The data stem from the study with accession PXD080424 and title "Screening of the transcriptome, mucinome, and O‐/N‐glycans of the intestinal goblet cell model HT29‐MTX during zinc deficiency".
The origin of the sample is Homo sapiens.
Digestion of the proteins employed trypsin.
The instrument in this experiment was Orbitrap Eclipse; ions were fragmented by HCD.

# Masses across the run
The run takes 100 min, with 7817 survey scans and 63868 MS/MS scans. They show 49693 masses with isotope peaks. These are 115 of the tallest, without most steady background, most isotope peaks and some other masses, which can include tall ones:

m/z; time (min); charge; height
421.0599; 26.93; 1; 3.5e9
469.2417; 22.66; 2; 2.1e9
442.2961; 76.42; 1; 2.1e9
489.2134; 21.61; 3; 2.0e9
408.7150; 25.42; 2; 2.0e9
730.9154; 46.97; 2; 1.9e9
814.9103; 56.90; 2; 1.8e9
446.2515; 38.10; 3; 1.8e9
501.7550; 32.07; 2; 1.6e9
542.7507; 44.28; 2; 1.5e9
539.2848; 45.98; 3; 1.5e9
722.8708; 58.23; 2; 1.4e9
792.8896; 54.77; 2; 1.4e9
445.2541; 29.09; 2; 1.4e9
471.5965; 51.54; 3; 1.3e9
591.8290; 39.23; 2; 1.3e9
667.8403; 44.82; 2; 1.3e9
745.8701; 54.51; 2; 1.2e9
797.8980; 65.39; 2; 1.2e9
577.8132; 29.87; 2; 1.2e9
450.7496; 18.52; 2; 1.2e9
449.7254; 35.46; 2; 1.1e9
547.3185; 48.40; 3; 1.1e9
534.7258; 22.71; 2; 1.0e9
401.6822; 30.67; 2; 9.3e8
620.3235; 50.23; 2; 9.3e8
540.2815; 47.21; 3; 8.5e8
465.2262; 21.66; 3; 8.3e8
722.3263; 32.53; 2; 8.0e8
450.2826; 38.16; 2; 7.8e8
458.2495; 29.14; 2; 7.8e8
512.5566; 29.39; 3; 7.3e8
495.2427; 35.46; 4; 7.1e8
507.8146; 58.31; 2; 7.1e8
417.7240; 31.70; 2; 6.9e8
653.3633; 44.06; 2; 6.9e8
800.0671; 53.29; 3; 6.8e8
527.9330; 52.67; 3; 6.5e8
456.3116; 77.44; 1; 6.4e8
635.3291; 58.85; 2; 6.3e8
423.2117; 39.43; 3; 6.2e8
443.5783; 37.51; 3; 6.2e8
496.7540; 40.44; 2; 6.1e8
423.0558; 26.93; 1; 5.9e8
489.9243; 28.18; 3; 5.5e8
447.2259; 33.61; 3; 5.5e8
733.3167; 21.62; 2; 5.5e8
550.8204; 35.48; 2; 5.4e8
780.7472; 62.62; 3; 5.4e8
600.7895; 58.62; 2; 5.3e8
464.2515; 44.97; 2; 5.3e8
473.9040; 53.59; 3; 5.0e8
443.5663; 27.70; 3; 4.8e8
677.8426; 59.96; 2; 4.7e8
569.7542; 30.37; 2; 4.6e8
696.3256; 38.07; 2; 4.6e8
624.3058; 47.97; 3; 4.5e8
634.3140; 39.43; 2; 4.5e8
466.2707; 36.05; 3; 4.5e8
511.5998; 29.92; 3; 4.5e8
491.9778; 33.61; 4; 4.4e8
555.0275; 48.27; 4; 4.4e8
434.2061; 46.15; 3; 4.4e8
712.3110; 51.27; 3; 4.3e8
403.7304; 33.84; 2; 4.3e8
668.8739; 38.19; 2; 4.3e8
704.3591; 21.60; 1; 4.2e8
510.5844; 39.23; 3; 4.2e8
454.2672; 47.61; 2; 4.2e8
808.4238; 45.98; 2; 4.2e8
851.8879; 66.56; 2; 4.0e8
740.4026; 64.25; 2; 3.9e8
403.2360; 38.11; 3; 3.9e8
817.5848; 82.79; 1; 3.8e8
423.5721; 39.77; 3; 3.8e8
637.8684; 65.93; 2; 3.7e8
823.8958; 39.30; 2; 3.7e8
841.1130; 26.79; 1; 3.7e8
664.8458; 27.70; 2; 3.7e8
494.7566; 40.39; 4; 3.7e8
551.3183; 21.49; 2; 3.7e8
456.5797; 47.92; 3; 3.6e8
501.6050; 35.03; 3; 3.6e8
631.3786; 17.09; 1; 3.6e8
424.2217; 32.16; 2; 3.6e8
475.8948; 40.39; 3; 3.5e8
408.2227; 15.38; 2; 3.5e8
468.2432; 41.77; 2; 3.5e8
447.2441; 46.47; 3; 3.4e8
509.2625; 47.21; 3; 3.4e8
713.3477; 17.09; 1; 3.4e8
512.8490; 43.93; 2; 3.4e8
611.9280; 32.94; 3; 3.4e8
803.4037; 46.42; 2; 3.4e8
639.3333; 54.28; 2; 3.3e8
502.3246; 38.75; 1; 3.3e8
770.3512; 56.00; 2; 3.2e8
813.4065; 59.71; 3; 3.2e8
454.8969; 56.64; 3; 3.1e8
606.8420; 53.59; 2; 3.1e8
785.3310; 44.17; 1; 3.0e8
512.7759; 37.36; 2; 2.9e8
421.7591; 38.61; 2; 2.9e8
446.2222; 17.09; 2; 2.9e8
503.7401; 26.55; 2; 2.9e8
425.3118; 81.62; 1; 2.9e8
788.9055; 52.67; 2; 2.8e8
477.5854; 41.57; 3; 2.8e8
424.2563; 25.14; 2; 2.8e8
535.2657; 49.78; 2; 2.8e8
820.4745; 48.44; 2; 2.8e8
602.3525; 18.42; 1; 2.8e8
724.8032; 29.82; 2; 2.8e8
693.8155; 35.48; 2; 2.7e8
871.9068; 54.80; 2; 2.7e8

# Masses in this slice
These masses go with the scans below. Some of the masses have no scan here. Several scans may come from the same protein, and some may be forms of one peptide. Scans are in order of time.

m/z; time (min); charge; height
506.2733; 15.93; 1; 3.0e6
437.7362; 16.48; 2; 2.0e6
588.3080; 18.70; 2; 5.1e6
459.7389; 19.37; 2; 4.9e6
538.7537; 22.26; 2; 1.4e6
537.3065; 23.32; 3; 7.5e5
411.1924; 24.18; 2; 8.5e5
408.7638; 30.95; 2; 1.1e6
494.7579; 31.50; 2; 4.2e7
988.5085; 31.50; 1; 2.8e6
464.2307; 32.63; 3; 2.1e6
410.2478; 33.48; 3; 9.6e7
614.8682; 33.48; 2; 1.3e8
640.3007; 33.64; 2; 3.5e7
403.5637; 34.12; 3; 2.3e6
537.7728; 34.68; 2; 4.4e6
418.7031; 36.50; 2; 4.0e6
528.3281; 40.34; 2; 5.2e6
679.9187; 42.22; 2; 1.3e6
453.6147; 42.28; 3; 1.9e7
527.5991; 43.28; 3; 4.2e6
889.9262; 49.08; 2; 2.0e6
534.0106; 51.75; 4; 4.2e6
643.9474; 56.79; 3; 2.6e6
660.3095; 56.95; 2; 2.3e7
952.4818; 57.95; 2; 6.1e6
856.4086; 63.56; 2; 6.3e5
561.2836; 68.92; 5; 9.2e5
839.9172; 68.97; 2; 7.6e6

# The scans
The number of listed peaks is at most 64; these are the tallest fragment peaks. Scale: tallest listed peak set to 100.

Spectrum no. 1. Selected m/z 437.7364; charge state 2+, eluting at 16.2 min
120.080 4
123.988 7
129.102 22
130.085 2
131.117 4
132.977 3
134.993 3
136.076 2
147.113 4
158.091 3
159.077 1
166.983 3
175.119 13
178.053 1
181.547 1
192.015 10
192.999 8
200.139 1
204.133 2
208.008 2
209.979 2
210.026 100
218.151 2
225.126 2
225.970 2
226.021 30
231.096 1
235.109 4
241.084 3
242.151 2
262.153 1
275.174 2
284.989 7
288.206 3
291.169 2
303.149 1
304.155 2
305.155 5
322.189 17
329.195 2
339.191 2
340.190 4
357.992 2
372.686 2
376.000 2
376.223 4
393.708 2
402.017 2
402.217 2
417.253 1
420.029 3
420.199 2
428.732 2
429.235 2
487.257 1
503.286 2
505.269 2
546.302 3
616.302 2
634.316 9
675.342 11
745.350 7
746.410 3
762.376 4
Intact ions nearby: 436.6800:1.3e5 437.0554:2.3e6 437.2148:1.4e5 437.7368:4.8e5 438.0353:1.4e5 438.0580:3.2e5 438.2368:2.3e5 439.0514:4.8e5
Ranking:
1) QLQESAAK, probability 90%
Source protein: HAUS augmin-like complex subunit 7 (HAUS7, Q99871)
Ion assignments:
129.10 y1-H2O
376.22 y4
147.11 y1
746.41 y7
130.09 y1-NH3
505.27 y5
225.13 b2-NH3
242.15 b2
218.15 y2
428.73 precursor-H2O^2
616.30 y6-NH3
200.14 y2-H2O
487.26 y5-H2O

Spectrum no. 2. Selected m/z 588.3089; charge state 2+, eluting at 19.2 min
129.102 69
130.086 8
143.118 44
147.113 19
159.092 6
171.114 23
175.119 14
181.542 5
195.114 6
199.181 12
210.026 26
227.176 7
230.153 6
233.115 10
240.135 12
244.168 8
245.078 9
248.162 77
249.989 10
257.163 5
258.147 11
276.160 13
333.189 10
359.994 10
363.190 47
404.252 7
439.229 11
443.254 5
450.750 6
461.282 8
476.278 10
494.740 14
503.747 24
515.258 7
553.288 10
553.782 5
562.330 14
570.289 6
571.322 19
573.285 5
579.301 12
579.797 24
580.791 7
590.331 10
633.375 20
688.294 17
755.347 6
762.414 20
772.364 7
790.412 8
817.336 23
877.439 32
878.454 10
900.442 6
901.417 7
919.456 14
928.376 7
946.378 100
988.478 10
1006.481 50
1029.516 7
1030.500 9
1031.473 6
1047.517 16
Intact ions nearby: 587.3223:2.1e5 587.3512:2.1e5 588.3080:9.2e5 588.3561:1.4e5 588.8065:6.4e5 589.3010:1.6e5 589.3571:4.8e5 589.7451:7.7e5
Ranking:
1) KQEAEWKEK, probability 99%
Source protein: Clathrin light chain A (CLTA, P09496)
Ion assignments:
129.10 y1-H2O
579.80 precursor-NH3^2
147.11 y1
1047.52 y8
919.46 y7
276.16 y2
240.14 b2-NH3
579.30 precursor-H2O^2
258.15 y2-H2O
439.23 b4-H2O
590.33 y4
1030.50 y8-NH3
790.41 y6
130.09 y1-NH3
404.25 y3
515.26 b8^2
1029.52 b8
772.36 b6
159.09 imm W
755.35 b6-NH3
257.16 b2

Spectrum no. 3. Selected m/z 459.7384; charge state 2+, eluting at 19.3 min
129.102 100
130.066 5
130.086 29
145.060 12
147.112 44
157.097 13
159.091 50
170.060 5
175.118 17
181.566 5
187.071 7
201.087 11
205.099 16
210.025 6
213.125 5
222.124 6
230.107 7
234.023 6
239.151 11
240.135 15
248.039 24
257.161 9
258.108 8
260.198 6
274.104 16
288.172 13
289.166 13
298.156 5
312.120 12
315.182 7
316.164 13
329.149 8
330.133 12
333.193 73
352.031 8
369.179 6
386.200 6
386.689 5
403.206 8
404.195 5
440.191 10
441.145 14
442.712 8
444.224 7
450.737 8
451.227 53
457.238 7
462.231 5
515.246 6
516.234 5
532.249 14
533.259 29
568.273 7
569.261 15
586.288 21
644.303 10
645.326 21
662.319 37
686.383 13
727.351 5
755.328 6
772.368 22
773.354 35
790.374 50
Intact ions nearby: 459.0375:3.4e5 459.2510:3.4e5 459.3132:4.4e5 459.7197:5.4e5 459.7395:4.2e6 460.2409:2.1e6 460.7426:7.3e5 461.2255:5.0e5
Relative to scan 2, this peptide measures about 257.14 Da lighter. Shared peaks include scan 2's b2, b6 and y1. Moved by the same mass, divided by the ion's charge: that scan's b8^2 to 386.69 (b6^2 here), y4 to 333.19 (y2 here), y7 to 662.32 (y5 here), y8 to 790.37 (y6 here).
Ranking:
1) KQEAEWK, probability 99%
Source protein: Clathrin light chain A (CLTA, P09496)
Ion assignments:
129.10 y1-H2O
333.19 y2
451.23 precursor-NH3^2
159.09 imm W
790.37 y6
147.11 y1
662.32 y5
773.35 y6-NH3
130.09 y1-NH3
772.37 b6
586.29 b5
240.14 b2-NH3
569.26 b5-NH3
316.16 y2-NH3
330.13 internal EAE
312.12 internal EAE-H2O
239.15 b2-H2O
201.09 internal EA
644.30 y5-H2O
257.16 b2
258.11 internal QE
329.15 internal QEA
450.74 precursor-H2O^2
444.22 y3-H2O
568.27 b5-H2O
457.24 b4
315.18 y2-H2O
369.18 b3-NH3
386.20 b3
755.33 b6-NH3
462.23 y3
386.69 b6^2

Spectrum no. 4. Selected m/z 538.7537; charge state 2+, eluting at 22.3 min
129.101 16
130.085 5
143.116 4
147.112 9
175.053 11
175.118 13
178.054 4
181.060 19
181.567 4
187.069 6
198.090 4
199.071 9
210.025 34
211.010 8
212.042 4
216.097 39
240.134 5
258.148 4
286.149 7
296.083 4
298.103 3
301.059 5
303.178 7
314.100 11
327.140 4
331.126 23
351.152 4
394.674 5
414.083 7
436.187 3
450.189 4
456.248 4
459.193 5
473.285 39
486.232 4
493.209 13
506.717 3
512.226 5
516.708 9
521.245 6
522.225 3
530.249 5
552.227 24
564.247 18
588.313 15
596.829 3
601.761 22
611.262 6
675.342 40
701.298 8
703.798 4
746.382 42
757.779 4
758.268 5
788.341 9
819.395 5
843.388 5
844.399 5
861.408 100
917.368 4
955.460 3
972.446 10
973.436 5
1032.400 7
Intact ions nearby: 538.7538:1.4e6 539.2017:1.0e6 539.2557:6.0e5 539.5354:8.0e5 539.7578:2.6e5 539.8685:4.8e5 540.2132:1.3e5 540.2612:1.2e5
Ranking:
1) SQDASDGLQR, probability 99%
Source protein: Endothelial protein C receptor (PROCR, Q9UNN8)
Ion assignments:
861.41 y8
746.38 y7
675.34 y6
216.10 b2
473.29 y4
331.13 b3
588.31 y5
175.12 y1
314.10 b3-NH3
972.45 y9-NH3
199.07 b2-NH3
303.18 y2
286.15 y2-NH3
198.09 b2-H2O
486.23 y9-H2O^2

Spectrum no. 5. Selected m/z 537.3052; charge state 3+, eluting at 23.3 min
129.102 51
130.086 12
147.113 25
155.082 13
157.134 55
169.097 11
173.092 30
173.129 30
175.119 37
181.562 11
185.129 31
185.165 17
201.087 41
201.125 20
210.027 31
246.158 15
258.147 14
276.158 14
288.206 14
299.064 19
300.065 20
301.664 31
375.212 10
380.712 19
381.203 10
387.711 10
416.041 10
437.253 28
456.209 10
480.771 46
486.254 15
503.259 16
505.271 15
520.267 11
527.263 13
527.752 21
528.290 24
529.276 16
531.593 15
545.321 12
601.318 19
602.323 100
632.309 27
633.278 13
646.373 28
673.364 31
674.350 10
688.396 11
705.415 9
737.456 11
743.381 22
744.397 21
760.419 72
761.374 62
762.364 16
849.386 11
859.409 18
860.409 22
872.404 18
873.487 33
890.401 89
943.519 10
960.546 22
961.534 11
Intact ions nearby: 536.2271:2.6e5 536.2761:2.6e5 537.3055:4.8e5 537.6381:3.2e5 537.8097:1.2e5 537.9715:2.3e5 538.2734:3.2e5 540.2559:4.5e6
Ranking:
1) AEVKKPAAAAAPGTAEK, probability 90%
Source protein: Serpin H1 (SERPINH1, P50454)
Ion assignments:
602.32 y6
129.10 y1-H2O
201.09 b2
673.36 y7
301.66 y6^2
173.09 a2
147.11 y1
744.40 y8
505.27 y5
276.16 y2
258.15 y2-H2O
130.09 y1-NH3
705.42 y15^2

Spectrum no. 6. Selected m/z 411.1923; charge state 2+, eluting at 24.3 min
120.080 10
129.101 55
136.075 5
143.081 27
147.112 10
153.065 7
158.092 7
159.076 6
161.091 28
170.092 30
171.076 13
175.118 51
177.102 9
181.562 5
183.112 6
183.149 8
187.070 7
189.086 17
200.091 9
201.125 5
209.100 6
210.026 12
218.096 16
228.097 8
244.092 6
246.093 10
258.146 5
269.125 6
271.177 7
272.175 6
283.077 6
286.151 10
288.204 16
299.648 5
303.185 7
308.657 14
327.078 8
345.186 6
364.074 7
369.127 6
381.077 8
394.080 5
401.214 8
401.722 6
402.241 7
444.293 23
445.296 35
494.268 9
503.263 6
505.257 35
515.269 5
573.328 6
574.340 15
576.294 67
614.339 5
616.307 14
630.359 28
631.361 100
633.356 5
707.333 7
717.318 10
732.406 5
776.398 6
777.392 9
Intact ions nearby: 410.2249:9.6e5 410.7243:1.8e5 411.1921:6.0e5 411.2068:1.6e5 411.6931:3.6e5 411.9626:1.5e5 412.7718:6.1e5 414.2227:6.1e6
Ranking:
1) NMACVQR, probability 98%
Source protein: Transgelin-2 (TAGLN2, P37802)
Ion assignments:
576.29 y5
175.12 y1
505.26 y4
218.10 a2
286.15 y2-NH3
246.09 b2
158.09 y1-NH3
402.24 y3
707.33 y6

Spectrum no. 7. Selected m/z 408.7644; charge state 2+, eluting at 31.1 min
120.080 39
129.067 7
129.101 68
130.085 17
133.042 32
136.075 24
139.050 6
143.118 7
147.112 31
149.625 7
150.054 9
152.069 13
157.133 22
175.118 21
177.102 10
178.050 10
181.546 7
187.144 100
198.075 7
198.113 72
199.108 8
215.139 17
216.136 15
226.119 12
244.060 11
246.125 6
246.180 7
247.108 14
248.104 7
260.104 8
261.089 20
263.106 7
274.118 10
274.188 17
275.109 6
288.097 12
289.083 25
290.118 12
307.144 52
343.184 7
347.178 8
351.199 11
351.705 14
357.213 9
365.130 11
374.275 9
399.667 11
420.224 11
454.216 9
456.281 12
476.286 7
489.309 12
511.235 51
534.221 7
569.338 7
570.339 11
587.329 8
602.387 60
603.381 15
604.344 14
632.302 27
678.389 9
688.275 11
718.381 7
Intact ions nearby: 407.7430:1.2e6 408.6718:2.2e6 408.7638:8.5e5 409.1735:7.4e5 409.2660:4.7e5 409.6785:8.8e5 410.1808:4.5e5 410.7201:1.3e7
Ranking:
1) TILDKVK, probability 95%
Source protein: Pyrroline-5-carboxylate reductase 1, mitochondrial (PYCR1, P32322)
Ion assignments:
187.14 a2
129.10 y1-H2O
602.39 y5
147.11 y1
215.14 b2
130.09 y1-NH3
456.28 internal LDKV
489.31 y4
357.21 internal LDK
374.28 y3
246.18 y2

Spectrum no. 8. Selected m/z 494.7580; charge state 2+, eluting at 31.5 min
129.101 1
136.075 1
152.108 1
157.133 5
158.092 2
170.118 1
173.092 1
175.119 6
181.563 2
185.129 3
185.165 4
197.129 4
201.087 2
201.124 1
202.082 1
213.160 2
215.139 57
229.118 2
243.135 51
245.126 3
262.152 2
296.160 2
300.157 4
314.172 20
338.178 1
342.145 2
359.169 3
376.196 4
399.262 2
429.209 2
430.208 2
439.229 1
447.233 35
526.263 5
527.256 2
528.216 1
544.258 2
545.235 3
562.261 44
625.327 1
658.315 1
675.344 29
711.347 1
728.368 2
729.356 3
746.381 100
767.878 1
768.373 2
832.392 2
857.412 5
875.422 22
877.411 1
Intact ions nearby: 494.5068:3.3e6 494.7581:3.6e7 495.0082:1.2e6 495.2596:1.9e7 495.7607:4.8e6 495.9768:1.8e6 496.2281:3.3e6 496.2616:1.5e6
Ranking:
1) LEALDANSR, probability 99%
Source protein: Clathrin light chain A (CLTA, P09496)
Ion assignments:
746.38 y7
215.14 a2
243.14 b2
562.26 y5
447.23 y4
675.34 y6
875.42 y8
314.17 b3
175.12 y1
157.13 internal AL-CO
857.41 y8-H2O
376.20 y3
300.16 internal ALD
359.17 y3-NH3
729.36 y7-NH3
245.13 y2-NH3
185.13 internal AL
545.24 y5-NH3
229.12 internal LD
262.15 y2
296.16 b3-H2O
158.09 y1-NH3
430.21 y4-NH3
201.09 internal EA
429.21 y8-H2O^2
728.37 y7-H2O
173.09 internal EA-CO
338.18 y6^2
658.32 y6-NH3
202.08 internal NS
201.12 internal LD-CO

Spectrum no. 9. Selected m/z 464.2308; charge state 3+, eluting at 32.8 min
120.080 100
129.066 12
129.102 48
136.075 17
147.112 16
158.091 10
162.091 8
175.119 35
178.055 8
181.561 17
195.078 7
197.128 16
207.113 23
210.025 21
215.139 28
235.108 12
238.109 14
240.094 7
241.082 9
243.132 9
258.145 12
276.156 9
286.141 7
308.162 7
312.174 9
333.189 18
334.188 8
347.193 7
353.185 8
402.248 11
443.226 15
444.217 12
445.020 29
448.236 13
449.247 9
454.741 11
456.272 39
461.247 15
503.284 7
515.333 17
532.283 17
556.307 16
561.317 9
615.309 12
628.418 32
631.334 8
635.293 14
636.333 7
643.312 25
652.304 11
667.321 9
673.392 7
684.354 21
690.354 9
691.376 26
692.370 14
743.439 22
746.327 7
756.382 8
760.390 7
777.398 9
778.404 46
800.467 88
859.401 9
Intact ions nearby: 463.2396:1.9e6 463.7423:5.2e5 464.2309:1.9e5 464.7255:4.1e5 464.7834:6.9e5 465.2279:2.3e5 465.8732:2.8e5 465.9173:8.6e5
Ranking:
1) IDREELCAQSAR, probability 85%
Source protein: Protocadherin gamma-A10 (PCDHGA10, Q9Y5H3) (or a close relative)
Ion assignments:
175.12 y1
643.31 b5
333.19 y3
532.28 y5
461.25 y4
635.29 y6
444.22 y4-NH3
615.31 a5
158.09 y1-NH3
859.40 b7
756.38 b6

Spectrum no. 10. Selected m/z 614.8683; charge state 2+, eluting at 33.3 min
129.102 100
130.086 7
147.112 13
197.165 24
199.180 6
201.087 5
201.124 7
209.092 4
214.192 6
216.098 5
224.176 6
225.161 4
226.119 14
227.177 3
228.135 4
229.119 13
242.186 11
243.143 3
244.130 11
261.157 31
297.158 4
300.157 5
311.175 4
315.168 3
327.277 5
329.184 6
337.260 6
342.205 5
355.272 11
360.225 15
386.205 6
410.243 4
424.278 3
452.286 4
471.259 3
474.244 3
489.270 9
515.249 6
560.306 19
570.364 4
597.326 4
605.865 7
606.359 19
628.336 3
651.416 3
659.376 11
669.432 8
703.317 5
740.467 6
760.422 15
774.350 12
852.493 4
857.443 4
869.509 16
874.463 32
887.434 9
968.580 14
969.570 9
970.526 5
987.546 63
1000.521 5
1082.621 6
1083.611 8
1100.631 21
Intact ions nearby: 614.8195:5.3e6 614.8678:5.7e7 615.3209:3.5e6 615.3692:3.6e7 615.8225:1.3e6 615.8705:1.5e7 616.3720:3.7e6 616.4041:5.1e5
Ranking:
1) KILNLSGNELK, probability 99%
Source protein: Nuclear RNA export factor 1 (NXF1, Q9UBU9)
Ion assignments:
129.10 y1-H2O
987.55 y9
874.46 y8
1100.63 y10
560.31 y5
606.36 precursor-NH3^2
760.42 y7
147.11 y1
242.19 b2
355.27 b3
1083.61 y10-NH3
669.43 b6
201.12 internal LS
605.87 precursor-H2O^2
130.09 y1-NH3
337.26 b3-H2O
224.18 b2-H2O
214.19 a2
1082.62 b10
199.18 internal IL-CO
970.53 y9-NH3
327.28 a3
228.14 internal LN
225.16 b2-NH3
452.29 b4-NH3
857.44 y8-NH3
315.17 y6-H2O^2
227.18 internal IL
651.42 b6-H2O

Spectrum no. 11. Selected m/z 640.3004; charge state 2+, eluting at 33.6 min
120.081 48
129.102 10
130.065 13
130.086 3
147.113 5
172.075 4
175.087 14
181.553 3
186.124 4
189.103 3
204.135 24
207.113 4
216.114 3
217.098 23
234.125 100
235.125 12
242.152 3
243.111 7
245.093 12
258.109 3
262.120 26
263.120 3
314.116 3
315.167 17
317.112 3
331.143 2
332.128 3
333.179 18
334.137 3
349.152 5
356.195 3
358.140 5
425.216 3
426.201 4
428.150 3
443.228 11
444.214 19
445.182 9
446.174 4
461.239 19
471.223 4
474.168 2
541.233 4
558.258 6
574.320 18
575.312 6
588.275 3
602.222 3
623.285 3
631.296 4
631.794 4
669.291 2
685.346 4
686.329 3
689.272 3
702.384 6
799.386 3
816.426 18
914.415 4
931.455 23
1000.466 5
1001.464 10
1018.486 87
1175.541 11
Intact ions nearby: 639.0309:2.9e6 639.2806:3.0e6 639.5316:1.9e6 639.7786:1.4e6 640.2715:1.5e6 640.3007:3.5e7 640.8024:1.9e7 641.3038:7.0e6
Ranking:
1) NFSDNQLQEGK, probability 99%
Source protein: Transgelin-2 (TAGLN2, P37802)
Ion assignments:
234.13 a2
1018.49 y9
120.08 imm F
262.12 b2
204.14 y2
931.46 y8
461.24 y4
444.21 y4-NH3
574.32 y5
333.18 y3
816.43 y7
315.17 y3-H2O
245.09 b2-NH3
443.23 y4-H2O
129.10 y1-H2O
1001.46 y9-NH3
243.11 internal NQ
702.38 y6
147.11 y1
1000.47 y9-H2O
358.14 internal DNQ
349.15 b3
186.12 y2-H2O
631.79 precursor-NH3^2
631.30 precursor-H2O^2
914.42 y8-NH3
446.17 b4-H2O
685.35 y6-NH3
471.22 internal DNQL
130.09 y1-NH3
242.15 internal QL
332.13 b3-NH3
317.11 internal SDN
356.20 internal NQL
258.11 internal QE
331.14 b3-H2O

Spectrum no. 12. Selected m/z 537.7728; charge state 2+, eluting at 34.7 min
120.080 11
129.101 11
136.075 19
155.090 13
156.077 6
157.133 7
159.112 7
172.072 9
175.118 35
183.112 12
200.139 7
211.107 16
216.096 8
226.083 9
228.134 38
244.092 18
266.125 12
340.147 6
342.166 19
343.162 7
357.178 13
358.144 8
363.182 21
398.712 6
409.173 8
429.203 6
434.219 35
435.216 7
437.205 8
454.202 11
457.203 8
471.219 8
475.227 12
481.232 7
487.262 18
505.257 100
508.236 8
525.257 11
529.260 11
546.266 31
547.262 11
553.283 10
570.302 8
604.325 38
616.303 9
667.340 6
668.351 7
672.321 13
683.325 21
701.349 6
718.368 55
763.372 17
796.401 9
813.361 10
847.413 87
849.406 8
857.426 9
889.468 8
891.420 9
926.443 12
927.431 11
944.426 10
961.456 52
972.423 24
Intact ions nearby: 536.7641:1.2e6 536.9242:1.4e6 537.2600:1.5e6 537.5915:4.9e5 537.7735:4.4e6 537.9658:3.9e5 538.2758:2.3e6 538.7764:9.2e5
Ranking:
1) INENVAAGMR, probability 99%
Source protein: Protocadherin gamma-A10 (PCDHGA10, Q9Y5H3)
Ion assignments:
505.26 y5
847.41 y8
718.37 y7
961.46 y9
604.33 y6
228.13 b2
434.22 y4
175.12 y1
363.18 y3
244.09 internal NE
211.11 b2-NH3
357.18 b3
529.26 precursor-NH3^2
944.43 y9-NH3
226.08 internal NE-H2O
471.22 b4
457.20 internal NENV
481.23 y9^2
200.14 a2
343.16 internal ENV
701.35 y7-NH3
Another precursor seems to contribute: HQAFEAELHANADR (3+), giving b2 266.13, y4 475.23, y5 546.27, y6 683.33, b8 926.44

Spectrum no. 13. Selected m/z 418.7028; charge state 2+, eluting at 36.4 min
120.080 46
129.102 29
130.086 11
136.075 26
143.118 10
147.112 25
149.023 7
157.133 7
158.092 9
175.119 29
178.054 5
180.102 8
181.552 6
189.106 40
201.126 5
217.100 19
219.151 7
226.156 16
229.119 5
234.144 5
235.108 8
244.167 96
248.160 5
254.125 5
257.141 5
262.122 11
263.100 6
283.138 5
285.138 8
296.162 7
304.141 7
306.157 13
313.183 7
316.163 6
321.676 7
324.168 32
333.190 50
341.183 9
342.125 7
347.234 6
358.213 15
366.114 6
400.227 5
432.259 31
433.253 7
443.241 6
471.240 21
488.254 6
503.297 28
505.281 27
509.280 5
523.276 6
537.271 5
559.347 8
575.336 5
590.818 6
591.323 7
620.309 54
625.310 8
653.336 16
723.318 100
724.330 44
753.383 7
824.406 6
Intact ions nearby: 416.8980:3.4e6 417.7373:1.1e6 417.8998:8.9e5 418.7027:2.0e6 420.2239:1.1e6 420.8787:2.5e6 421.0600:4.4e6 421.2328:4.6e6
Ranking:
1) LCDFNPK, probability 99%
Source protein: Clathrin light chain A (CLTA, P09496) (or a close relative)
Ion assignments:
723.32 y6
244.17 y2
620.31 y5
120.08 imm F
189.11 a2
129.10 y1-H2O
505.28 y4
147.11 y1
217.10 b2
226.16 y2-H2O
358.21 y3
130.09 y1-NH3
262.12 internal FN
341.18 y3-NH3
366.11 internal CDF
488.25 y4-NH3

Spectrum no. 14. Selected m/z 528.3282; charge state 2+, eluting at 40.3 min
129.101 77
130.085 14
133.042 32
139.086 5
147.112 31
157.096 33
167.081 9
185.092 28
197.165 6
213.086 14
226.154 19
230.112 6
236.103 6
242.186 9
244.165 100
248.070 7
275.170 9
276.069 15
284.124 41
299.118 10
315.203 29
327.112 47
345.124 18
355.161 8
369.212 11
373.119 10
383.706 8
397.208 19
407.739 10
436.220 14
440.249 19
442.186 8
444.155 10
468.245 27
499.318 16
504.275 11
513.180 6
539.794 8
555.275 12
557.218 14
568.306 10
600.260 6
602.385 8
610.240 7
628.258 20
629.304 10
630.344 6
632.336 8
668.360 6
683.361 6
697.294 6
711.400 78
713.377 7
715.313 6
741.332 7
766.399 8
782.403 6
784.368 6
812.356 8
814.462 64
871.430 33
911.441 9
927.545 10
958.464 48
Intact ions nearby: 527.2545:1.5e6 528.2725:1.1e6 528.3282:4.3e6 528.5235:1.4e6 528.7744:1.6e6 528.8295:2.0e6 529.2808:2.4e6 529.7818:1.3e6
Ranking:
1) KLPDTQLLK, probability 90%
Source protein: Protocadherin gamma-A10 (PCDHGA10, Q9Y5H3)
Ion assignments:
129.10 y1-H2O
814.46 y7
147.11 y1
130.09 y1-NH3
407.74 y7^2
927.55 y8
242.19 b2
602.39 y5
683.36 b6

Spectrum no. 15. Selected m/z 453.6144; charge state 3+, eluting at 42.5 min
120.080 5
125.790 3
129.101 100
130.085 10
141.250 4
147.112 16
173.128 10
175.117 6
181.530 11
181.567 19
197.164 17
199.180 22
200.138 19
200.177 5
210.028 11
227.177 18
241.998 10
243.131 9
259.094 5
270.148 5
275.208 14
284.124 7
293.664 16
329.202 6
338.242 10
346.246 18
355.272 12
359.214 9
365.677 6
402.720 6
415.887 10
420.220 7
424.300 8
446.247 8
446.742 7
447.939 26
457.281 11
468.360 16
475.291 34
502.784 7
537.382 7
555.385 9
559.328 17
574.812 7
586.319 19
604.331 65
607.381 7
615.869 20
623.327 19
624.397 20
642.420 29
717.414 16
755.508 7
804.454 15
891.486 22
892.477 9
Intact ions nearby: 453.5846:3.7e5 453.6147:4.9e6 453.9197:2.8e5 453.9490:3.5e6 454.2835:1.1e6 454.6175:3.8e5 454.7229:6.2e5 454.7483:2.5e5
Ranking:
1) KLIVTSATLDAVK, probability 99%
Source protein: ATP-dependent RNA helicase DHX8 (DHX8, Q14562)
Ion assignments:
129.10 y1-H2O
642.42 b6
447.94 precursor-NH3^3
624.40 b6-H2O
615.87 y12^2
559.33 y11^2
147.11 y1
717.41 y7
804.45 y8
355.27 b3
130.09 y1-NH3
338.24 b3-NH3
359.21 y7^2
555.39 b5
537.38 b5-H2O
502.78 y10^2
402.72 y8^2

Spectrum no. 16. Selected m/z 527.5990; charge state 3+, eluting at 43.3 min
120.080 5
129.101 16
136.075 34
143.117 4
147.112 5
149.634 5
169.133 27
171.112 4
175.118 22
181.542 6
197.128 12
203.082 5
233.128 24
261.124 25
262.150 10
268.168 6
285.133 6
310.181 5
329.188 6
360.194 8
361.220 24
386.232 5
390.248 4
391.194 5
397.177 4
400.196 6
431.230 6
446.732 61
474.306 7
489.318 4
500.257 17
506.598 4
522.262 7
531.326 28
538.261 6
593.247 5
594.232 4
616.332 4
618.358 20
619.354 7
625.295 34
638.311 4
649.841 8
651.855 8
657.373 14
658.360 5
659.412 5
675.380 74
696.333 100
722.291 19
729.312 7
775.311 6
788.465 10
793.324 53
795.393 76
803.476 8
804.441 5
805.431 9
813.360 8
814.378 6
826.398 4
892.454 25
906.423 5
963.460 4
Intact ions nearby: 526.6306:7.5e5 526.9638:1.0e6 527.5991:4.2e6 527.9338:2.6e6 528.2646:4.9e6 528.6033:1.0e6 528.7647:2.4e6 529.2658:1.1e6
Ranking:
1) KMM[+15.9949]ADEALGSGLVSR, probability 60%
2) KM[+15.9949]MADEALGSGLVSR, probability 40%
The fragments leave the site open.
Source protein: Delta(3,5)-Delta(2,4)-dienoyl-CoA isomerase, mitochondrial (ECH1, Q13011)
Ion assignments for the first candidate:
675.38 y7
793.32 b7
531.33 y5
361.22 y3
175.12 y1
618.36 y6
722.29 b6
657.37 y7-H2O
262.15 y2
788.47 y8
474.31 y4
775.31 b7-H2O
329.19 y7-H2O^2
593.25 b5
658.36 y7-NH3

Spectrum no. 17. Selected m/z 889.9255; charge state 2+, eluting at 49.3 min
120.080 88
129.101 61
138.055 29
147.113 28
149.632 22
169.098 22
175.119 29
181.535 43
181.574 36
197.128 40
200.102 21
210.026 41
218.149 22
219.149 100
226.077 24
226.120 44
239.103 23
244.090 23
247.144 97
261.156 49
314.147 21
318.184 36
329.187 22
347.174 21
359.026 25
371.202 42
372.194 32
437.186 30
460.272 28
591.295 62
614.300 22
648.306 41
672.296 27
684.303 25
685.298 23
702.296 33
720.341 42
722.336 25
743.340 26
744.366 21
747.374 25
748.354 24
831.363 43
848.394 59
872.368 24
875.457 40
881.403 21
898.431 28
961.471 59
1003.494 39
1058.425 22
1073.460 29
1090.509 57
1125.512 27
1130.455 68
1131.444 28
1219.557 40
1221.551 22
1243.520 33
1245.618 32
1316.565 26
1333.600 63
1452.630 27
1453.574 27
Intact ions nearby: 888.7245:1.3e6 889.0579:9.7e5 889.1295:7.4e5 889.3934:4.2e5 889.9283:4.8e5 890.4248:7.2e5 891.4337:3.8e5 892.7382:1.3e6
Ranking:
1) VFAQNEEIQEMAQNK, probability 99%
Source protein: Anterior gradient protein 3 (AGR3, Q8TD06)
Ion assignments:
219.15 a2
247.14 b2
120.08 imm F
1333.60 y11
591.30 y5
129.10 y1-H2O
961.47 y8
848.39 y7
1090.51 y9
261.16 y2
831.36 y7-NH3
720.34 y6
371.20 y3-H2O
1219.56 y10
318.18 b3
372.19 y3-NH3
147.11 y1
672.30 b6-NH3
1316.57 y11-NH3
722.34 y12-H2O^2
347.17 internal FAQ
200.10 internal AQ
314.15 internal AQN
881.40 precursor-NH3^2

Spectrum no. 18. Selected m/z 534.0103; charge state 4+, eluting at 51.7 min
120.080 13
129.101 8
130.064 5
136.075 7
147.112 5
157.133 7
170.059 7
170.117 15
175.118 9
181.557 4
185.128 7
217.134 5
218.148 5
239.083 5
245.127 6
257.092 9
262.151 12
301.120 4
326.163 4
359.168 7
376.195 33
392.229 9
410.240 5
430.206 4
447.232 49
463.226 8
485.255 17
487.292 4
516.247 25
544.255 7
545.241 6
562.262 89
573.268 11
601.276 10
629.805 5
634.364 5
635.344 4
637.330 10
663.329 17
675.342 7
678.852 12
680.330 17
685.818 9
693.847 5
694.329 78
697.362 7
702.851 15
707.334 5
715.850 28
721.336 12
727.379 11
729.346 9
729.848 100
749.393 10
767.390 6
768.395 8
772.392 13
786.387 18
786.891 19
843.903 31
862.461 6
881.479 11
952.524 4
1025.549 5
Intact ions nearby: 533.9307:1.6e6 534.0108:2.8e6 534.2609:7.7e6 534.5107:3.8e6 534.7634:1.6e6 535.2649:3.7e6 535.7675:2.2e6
Against scan 8, this peptide measures about 1144.51 Da heavier. Shared peaks include scan 8's y1, y2, y3, y4, y5 and y6.
Ranking:
1) WREEQMERLEALDANSR, probability 99%
Source protein: Clathrin light chain A (CLTA, P09496)
Ion assignments:
729.85 b11^2
562.26 y5
694.33 b10^2
447.23 y4
376.20 y3
843.90 b13^2
786.89 b12^2+i
786.39 b12^2
702.85 y12^2
721.34 b11-NH3^2
262.15 y2
573.27 b8^2
601.28 b4
637.33 y11^2
175.12 y1
685.82 b10-NH3^2
463.23 b10^3
359.17 y3-NH3
185.13 internal AL
544.26 y5-H2O
675.34 y6
157.13 internal AL-CO
545.24 y5-NH3
245.13 y2-NH3
693.85 y12-H2O^2
629.81 b9^2
430.21 y4-NH3
326.16 b2-NH3

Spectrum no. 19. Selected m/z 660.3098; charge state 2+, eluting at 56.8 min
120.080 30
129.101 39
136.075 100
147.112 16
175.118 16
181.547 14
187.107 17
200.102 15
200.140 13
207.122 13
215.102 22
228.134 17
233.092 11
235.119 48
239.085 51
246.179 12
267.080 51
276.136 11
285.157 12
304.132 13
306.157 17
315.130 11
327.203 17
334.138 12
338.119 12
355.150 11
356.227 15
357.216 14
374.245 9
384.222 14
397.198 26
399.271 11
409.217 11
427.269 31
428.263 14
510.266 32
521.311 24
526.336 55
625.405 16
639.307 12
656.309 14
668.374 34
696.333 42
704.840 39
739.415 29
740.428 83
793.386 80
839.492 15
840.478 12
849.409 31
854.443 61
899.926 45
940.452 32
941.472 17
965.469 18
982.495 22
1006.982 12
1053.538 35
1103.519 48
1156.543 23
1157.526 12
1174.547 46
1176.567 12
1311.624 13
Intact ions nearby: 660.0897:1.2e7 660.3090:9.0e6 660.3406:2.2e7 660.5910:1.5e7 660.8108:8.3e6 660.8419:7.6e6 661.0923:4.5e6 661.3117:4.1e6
Ranking:
1) YCAQDAFFQVK, probability 99%
Source protein: Delta(3,5)-Delta(2,4)-dienoyl-CoA isomerase, mitochondrial (ECH1, Q13011)
Ion assignments:
136.08 imm Y
854.44 y7
267.08 b2
239.09 a2
129.10 y1-H2O
1053.54 y9
668.37 y5
120.08 imm F
739.42 y6
521.31 y4
1156.54 y10
982.50 y8
965.47 y8-NH3
147.11 y1
356.23 y3-H2O
357.22 y3-NH3
246.18 y2
334.14 internal DAF
338.12 b3
315.13 internal AQD
374.25 y3

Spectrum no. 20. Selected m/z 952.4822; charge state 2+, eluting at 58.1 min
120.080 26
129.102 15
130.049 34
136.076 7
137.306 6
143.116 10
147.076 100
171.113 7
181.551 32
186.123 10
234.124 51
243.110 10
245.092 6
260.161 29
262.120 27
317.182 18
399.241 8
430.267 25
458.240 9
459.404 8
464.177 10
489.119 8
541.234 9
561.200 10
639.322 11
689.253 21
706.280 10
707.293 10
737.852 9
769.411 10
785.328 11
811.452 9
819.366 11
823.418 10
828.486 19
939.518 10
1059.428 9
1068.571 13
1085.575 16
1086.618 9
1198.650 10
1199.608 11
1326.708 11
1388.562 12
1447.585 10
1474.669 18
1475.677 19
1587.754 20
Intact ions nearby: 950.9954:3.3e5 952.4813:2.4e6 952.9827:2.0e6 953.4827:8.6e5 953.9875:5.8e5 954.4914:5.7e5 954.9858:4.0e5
Ranking:
1) NFSDNQLQEGKNVIGLQ, probability 99%
Source protein: Transgelin-2 (TAGLN2, P37802)
Ion assignments:
147.08 y1
234.12 a2
130.05 y1-NH3
260.16 y2
262.12 b2
120.08 imm F
430.27 y4
689.25 b6-NH3
1587.75 b14
828.49 y8
1475.68 b13+i
1474.67 b13
317.18 y3
1085.58 y10
1068.57 y10-NH3
819.37 b7
186.12 internal GK
769.41 y14-H2O^2
243.11 internal NQ
706.28 b6
464.18 b4
939.52 y9-H2O
561.20 b5-NH3
1059.43 b9-NH3
811.45 y8-NH3
737.85 b13^2
171.11 internal IG
245.09 b2-NH3

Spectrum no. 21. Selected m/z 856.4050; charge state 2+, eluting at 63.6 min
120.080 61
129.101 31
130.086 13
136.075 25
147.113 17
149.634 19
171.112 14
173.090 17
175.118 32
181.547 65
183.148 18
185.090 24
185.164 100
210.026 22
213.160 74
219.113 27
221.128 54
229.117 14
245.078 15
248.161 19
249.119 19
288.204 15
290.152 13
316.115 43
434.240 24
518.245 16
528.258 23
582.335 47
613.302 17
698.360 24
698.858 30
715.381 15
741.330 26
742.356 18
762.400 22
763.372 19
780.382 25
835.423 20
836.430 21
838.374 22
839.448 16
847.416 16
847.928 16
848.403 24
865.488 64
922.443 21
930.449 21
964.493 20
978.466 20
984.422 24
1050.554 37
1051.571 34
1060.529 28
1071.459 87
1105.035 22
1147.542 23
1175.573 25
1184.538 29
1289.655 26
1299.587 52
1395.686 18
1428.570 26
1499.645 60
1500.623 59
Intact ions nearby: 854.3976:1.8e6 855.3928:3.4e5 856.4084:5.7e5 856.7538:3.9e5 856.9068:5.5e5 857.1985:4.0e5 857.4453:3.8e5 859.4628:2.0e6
Ranking:
1) LVAEDLSQDC[+57.0215]FWTK, probability 99%
Source protein: Protein diaphanous homolog 1 (DIAPH1, O60610)
Ion assignments:
185.16 a2
1071.46 y8
213.16 b2
120.08 imm F
1499.65 y12
316.12 internal AED
129.10 y1-H2O
1184.54 y9
434.24 y3
984.42 y7
248.16 y2
147.11 y1
130.09 y1-NH3

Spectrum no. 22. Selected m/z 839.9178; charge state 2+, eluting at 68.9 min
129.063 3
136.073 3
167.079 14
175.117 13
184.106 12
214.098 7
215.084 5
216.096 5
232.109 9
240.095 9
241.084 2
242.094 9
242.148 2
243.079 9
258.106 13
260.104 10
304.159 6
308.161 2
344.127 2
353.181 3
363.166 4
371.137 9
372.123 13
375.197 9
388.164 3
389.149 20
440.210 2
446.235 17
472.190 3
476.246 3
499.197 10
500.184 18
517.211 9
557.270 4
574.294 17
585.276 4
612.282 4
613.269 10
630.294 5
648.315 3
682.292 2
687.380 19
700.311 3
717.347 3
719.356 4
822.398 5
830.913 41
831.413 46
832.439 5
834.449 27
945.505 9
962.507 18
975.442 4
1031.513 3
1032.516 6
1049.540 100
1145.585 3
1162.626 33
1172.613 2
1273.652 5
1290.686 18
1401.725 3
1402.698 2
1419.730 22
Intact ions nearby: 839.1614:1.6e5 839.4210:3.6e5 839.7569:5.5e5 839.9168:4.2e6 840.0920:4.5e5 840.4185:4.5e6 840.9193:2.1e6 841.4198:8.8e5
Ranking:
1) QMEQISQFLQAAER, probability 99%
Source protein: Transgelin-2 (TAGLN2, P37802)
Ion assignments:
1049.54 y9
831.41 precursor-NH3^2
830.91 precursor-H2O^2
1162.63 y10
834.45 y7
1419.73 y12
389.15 b3
687.38 y6
500.18 b4-NH3
962.51 y8
1290.69 y11
446.24 y4
574.29 y5
258.11 internal EQ
175.12 y1
372.12 b3-NH3
613.27 b5-NH3
499.20 b4-H2O
260.10 b2
232.11 a2
243.08 b2-NH3
371.14 b3-H2O
242.09 b2-H2O
375.20 y3
517.21 b4
1032.52 y9-NH3
304.16 y2
1273.65 y11-NH3
630.29 b5
975.44 b8-NH3
363.17 internal SQF
612.28 b5-H2O
557.27 y5-NH3
700.31 b6-NH3
1401.73 y12-H2O
1145.59 y10-NH3
1031.51 y9-H2O
1402.70 y12-NH3
242.15 internal QI

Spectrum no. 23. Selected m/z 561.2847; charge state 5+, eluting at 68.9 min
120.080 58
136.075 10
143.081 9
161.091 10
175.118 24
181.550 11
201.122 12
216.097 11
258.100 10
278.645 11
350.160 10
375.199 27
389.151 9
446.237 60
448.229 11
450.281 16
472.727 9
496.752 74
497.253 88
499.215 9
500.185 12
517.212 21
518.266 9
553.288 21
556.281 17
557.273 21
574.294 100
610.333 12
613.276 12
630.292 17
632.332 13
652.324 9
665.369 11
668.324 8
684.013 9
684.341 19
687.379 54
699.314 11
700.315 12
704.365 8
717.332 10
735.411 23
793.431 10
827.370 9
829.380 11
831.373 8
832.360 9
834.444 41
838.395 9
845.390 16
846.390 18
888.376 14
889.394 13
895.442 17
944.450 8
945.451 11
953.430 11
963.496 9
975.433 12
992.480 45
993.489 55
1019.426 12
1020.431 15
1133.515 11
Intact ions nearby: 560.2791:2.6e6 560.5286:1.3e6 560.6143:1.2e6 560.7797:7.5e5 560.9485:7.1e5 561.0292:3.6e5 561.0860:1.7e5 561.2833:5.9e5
Ranking:
1) KIQASTM[+15.9949]AFKQMEQISQ[+0.9840]FLQAAER with an M+1 precursor, probability 40%
2) KIQASTM[+15.9949]AFKQMEQ[+0.9840]ISQFLQAAER with an M+1 precursor, probability 20%
3) KIQASTM[+15.9949]AFKQ[+0.9840]MEQISQFLQAAER with an M+1 precursor, probability 10%
4) KIQ[+0.9840]ASTM[+15.9949]AFKQMEQISQFLQAAER with an M+1 precursor, probability 10%
Source protein: Transgelin-2 (TAGLN2, P37802), if the peptide is right
Ion assignments for the first candidate:
574.29 y5
446.24 y4
120.08 imm F
687.38 y6
834.44 y7
375.20 y3
175.12 y1
553.29 b10-NH3^2
517.21 internal QMEQ
557.27 y5-NH3
895.44 y15-H2O^2
556.28 y5-H2O
278.65 y5-H2O^2
652.32 y16^3
389.15 internal QME
963.50 y8

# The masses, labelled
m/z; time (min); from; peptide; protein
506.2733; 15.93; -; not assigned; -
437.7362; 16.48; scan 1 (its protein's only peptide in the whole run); QLQESAAK; HAUS7 (rests on one peptide)
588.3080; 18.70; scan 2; KQEAEWKEK; CLTA
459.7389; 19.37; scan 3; KQEAEWK; CLTA
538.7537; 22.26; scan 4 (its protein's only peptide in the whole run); SQDASDGLQR; PROCR (rests on one peptide)
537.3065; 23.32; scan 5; AEVKKPAAAAAPGTAEK; SERPINH1
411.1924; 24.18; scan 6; NMACVQR; TAGLN2
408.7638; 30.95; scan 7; TILDKVK; PYCR1
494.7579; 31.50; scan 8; LEALDANSR; CLTA
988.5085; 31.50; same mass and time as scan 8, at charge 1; LEALDANSR; CLTA
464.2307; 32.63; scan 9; IDREELCAQSAR; PCDHGA10 (or a close relative)
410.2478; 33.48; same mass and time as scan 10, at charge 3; KILNLSGNELK; NXF1
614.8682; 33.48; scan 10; KILNLSGNELK; NXF1
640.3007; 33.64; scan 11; NFSDNQLQEGK; TAGLN2
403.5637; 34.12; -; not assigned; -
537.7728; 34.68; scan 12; INENVAAGMR; PCDHGA10
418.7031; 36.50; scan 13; LCDFNPK; CLTA (or a close relative)
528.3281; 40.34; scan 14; KLPDTQLLK; PCDHGA10
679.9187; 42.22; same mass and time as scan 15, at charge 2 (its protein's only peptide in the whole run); KLIVTSATLDAVK; DHX8 (rests on one peptide)
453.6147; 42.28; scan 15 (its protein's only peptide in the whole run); KLIVTSATLDAVK; DHX8 (rests on one peptide)
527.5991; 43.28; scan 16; KMM[+15.9949]ADEALGSGLVSR (site uncertain); ECH1
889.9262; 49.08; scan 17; VFAQNEEIQEMAQNK; AGR3
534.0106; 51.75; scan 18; WREEQMERLEALDANSR; CLTA
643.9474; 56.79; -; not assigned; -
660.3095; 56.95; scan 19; YCAQDAFFQVK; ECH1
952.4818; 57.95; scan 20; NFSDNQLQEGKNVIGLQ; TAGLN2
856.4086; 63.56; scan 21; LVAEDLSQDC[+57.0215]FWTK; DIAPH1
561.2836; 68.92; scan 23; KIQASTM[+15.9949]AFKQMEQISQ[+0.9840]FLQAAER with an M+1 precursor (only a guess); TAGLN2, if the peptide is right
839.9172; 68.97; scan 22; QMEQISQFLQAAER; TAGLN2

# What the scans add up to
- Scans 2, 3, 8, 13 and 18: 5 peptides of Clathrin light chain A (CLTA, P09496). These scans cover residues 113-138 and 217-223 of its 248 residues. 1 of the peptides could also come from a close relative.
- Scans 6, 11, 20 and 22: 4 peptides of Transgelin-2 (TAGLN2, P37802). These scans cover residues 89-102, 121-127 and 161-177 of its 199 residues. Scan 23 may belong here too.
- Scans 9, 12 and 14: 3 peptides of Protocadherin gamma-A10 (PCDHGA10, Q9Y5H3). These scans cover residues 94-105, 146-155 and 287-295 of its 936 residues. 1 of the peptides could also come from a close relative.
- Scans 16 and 19: 2 peptides of Delta(3,5)-Delta(2,4)-dienoyl-CoA isomerase, mitochondrial (ECH1, Q13011). These scans cover residues 186-196 and 231-245 of its 328 residues.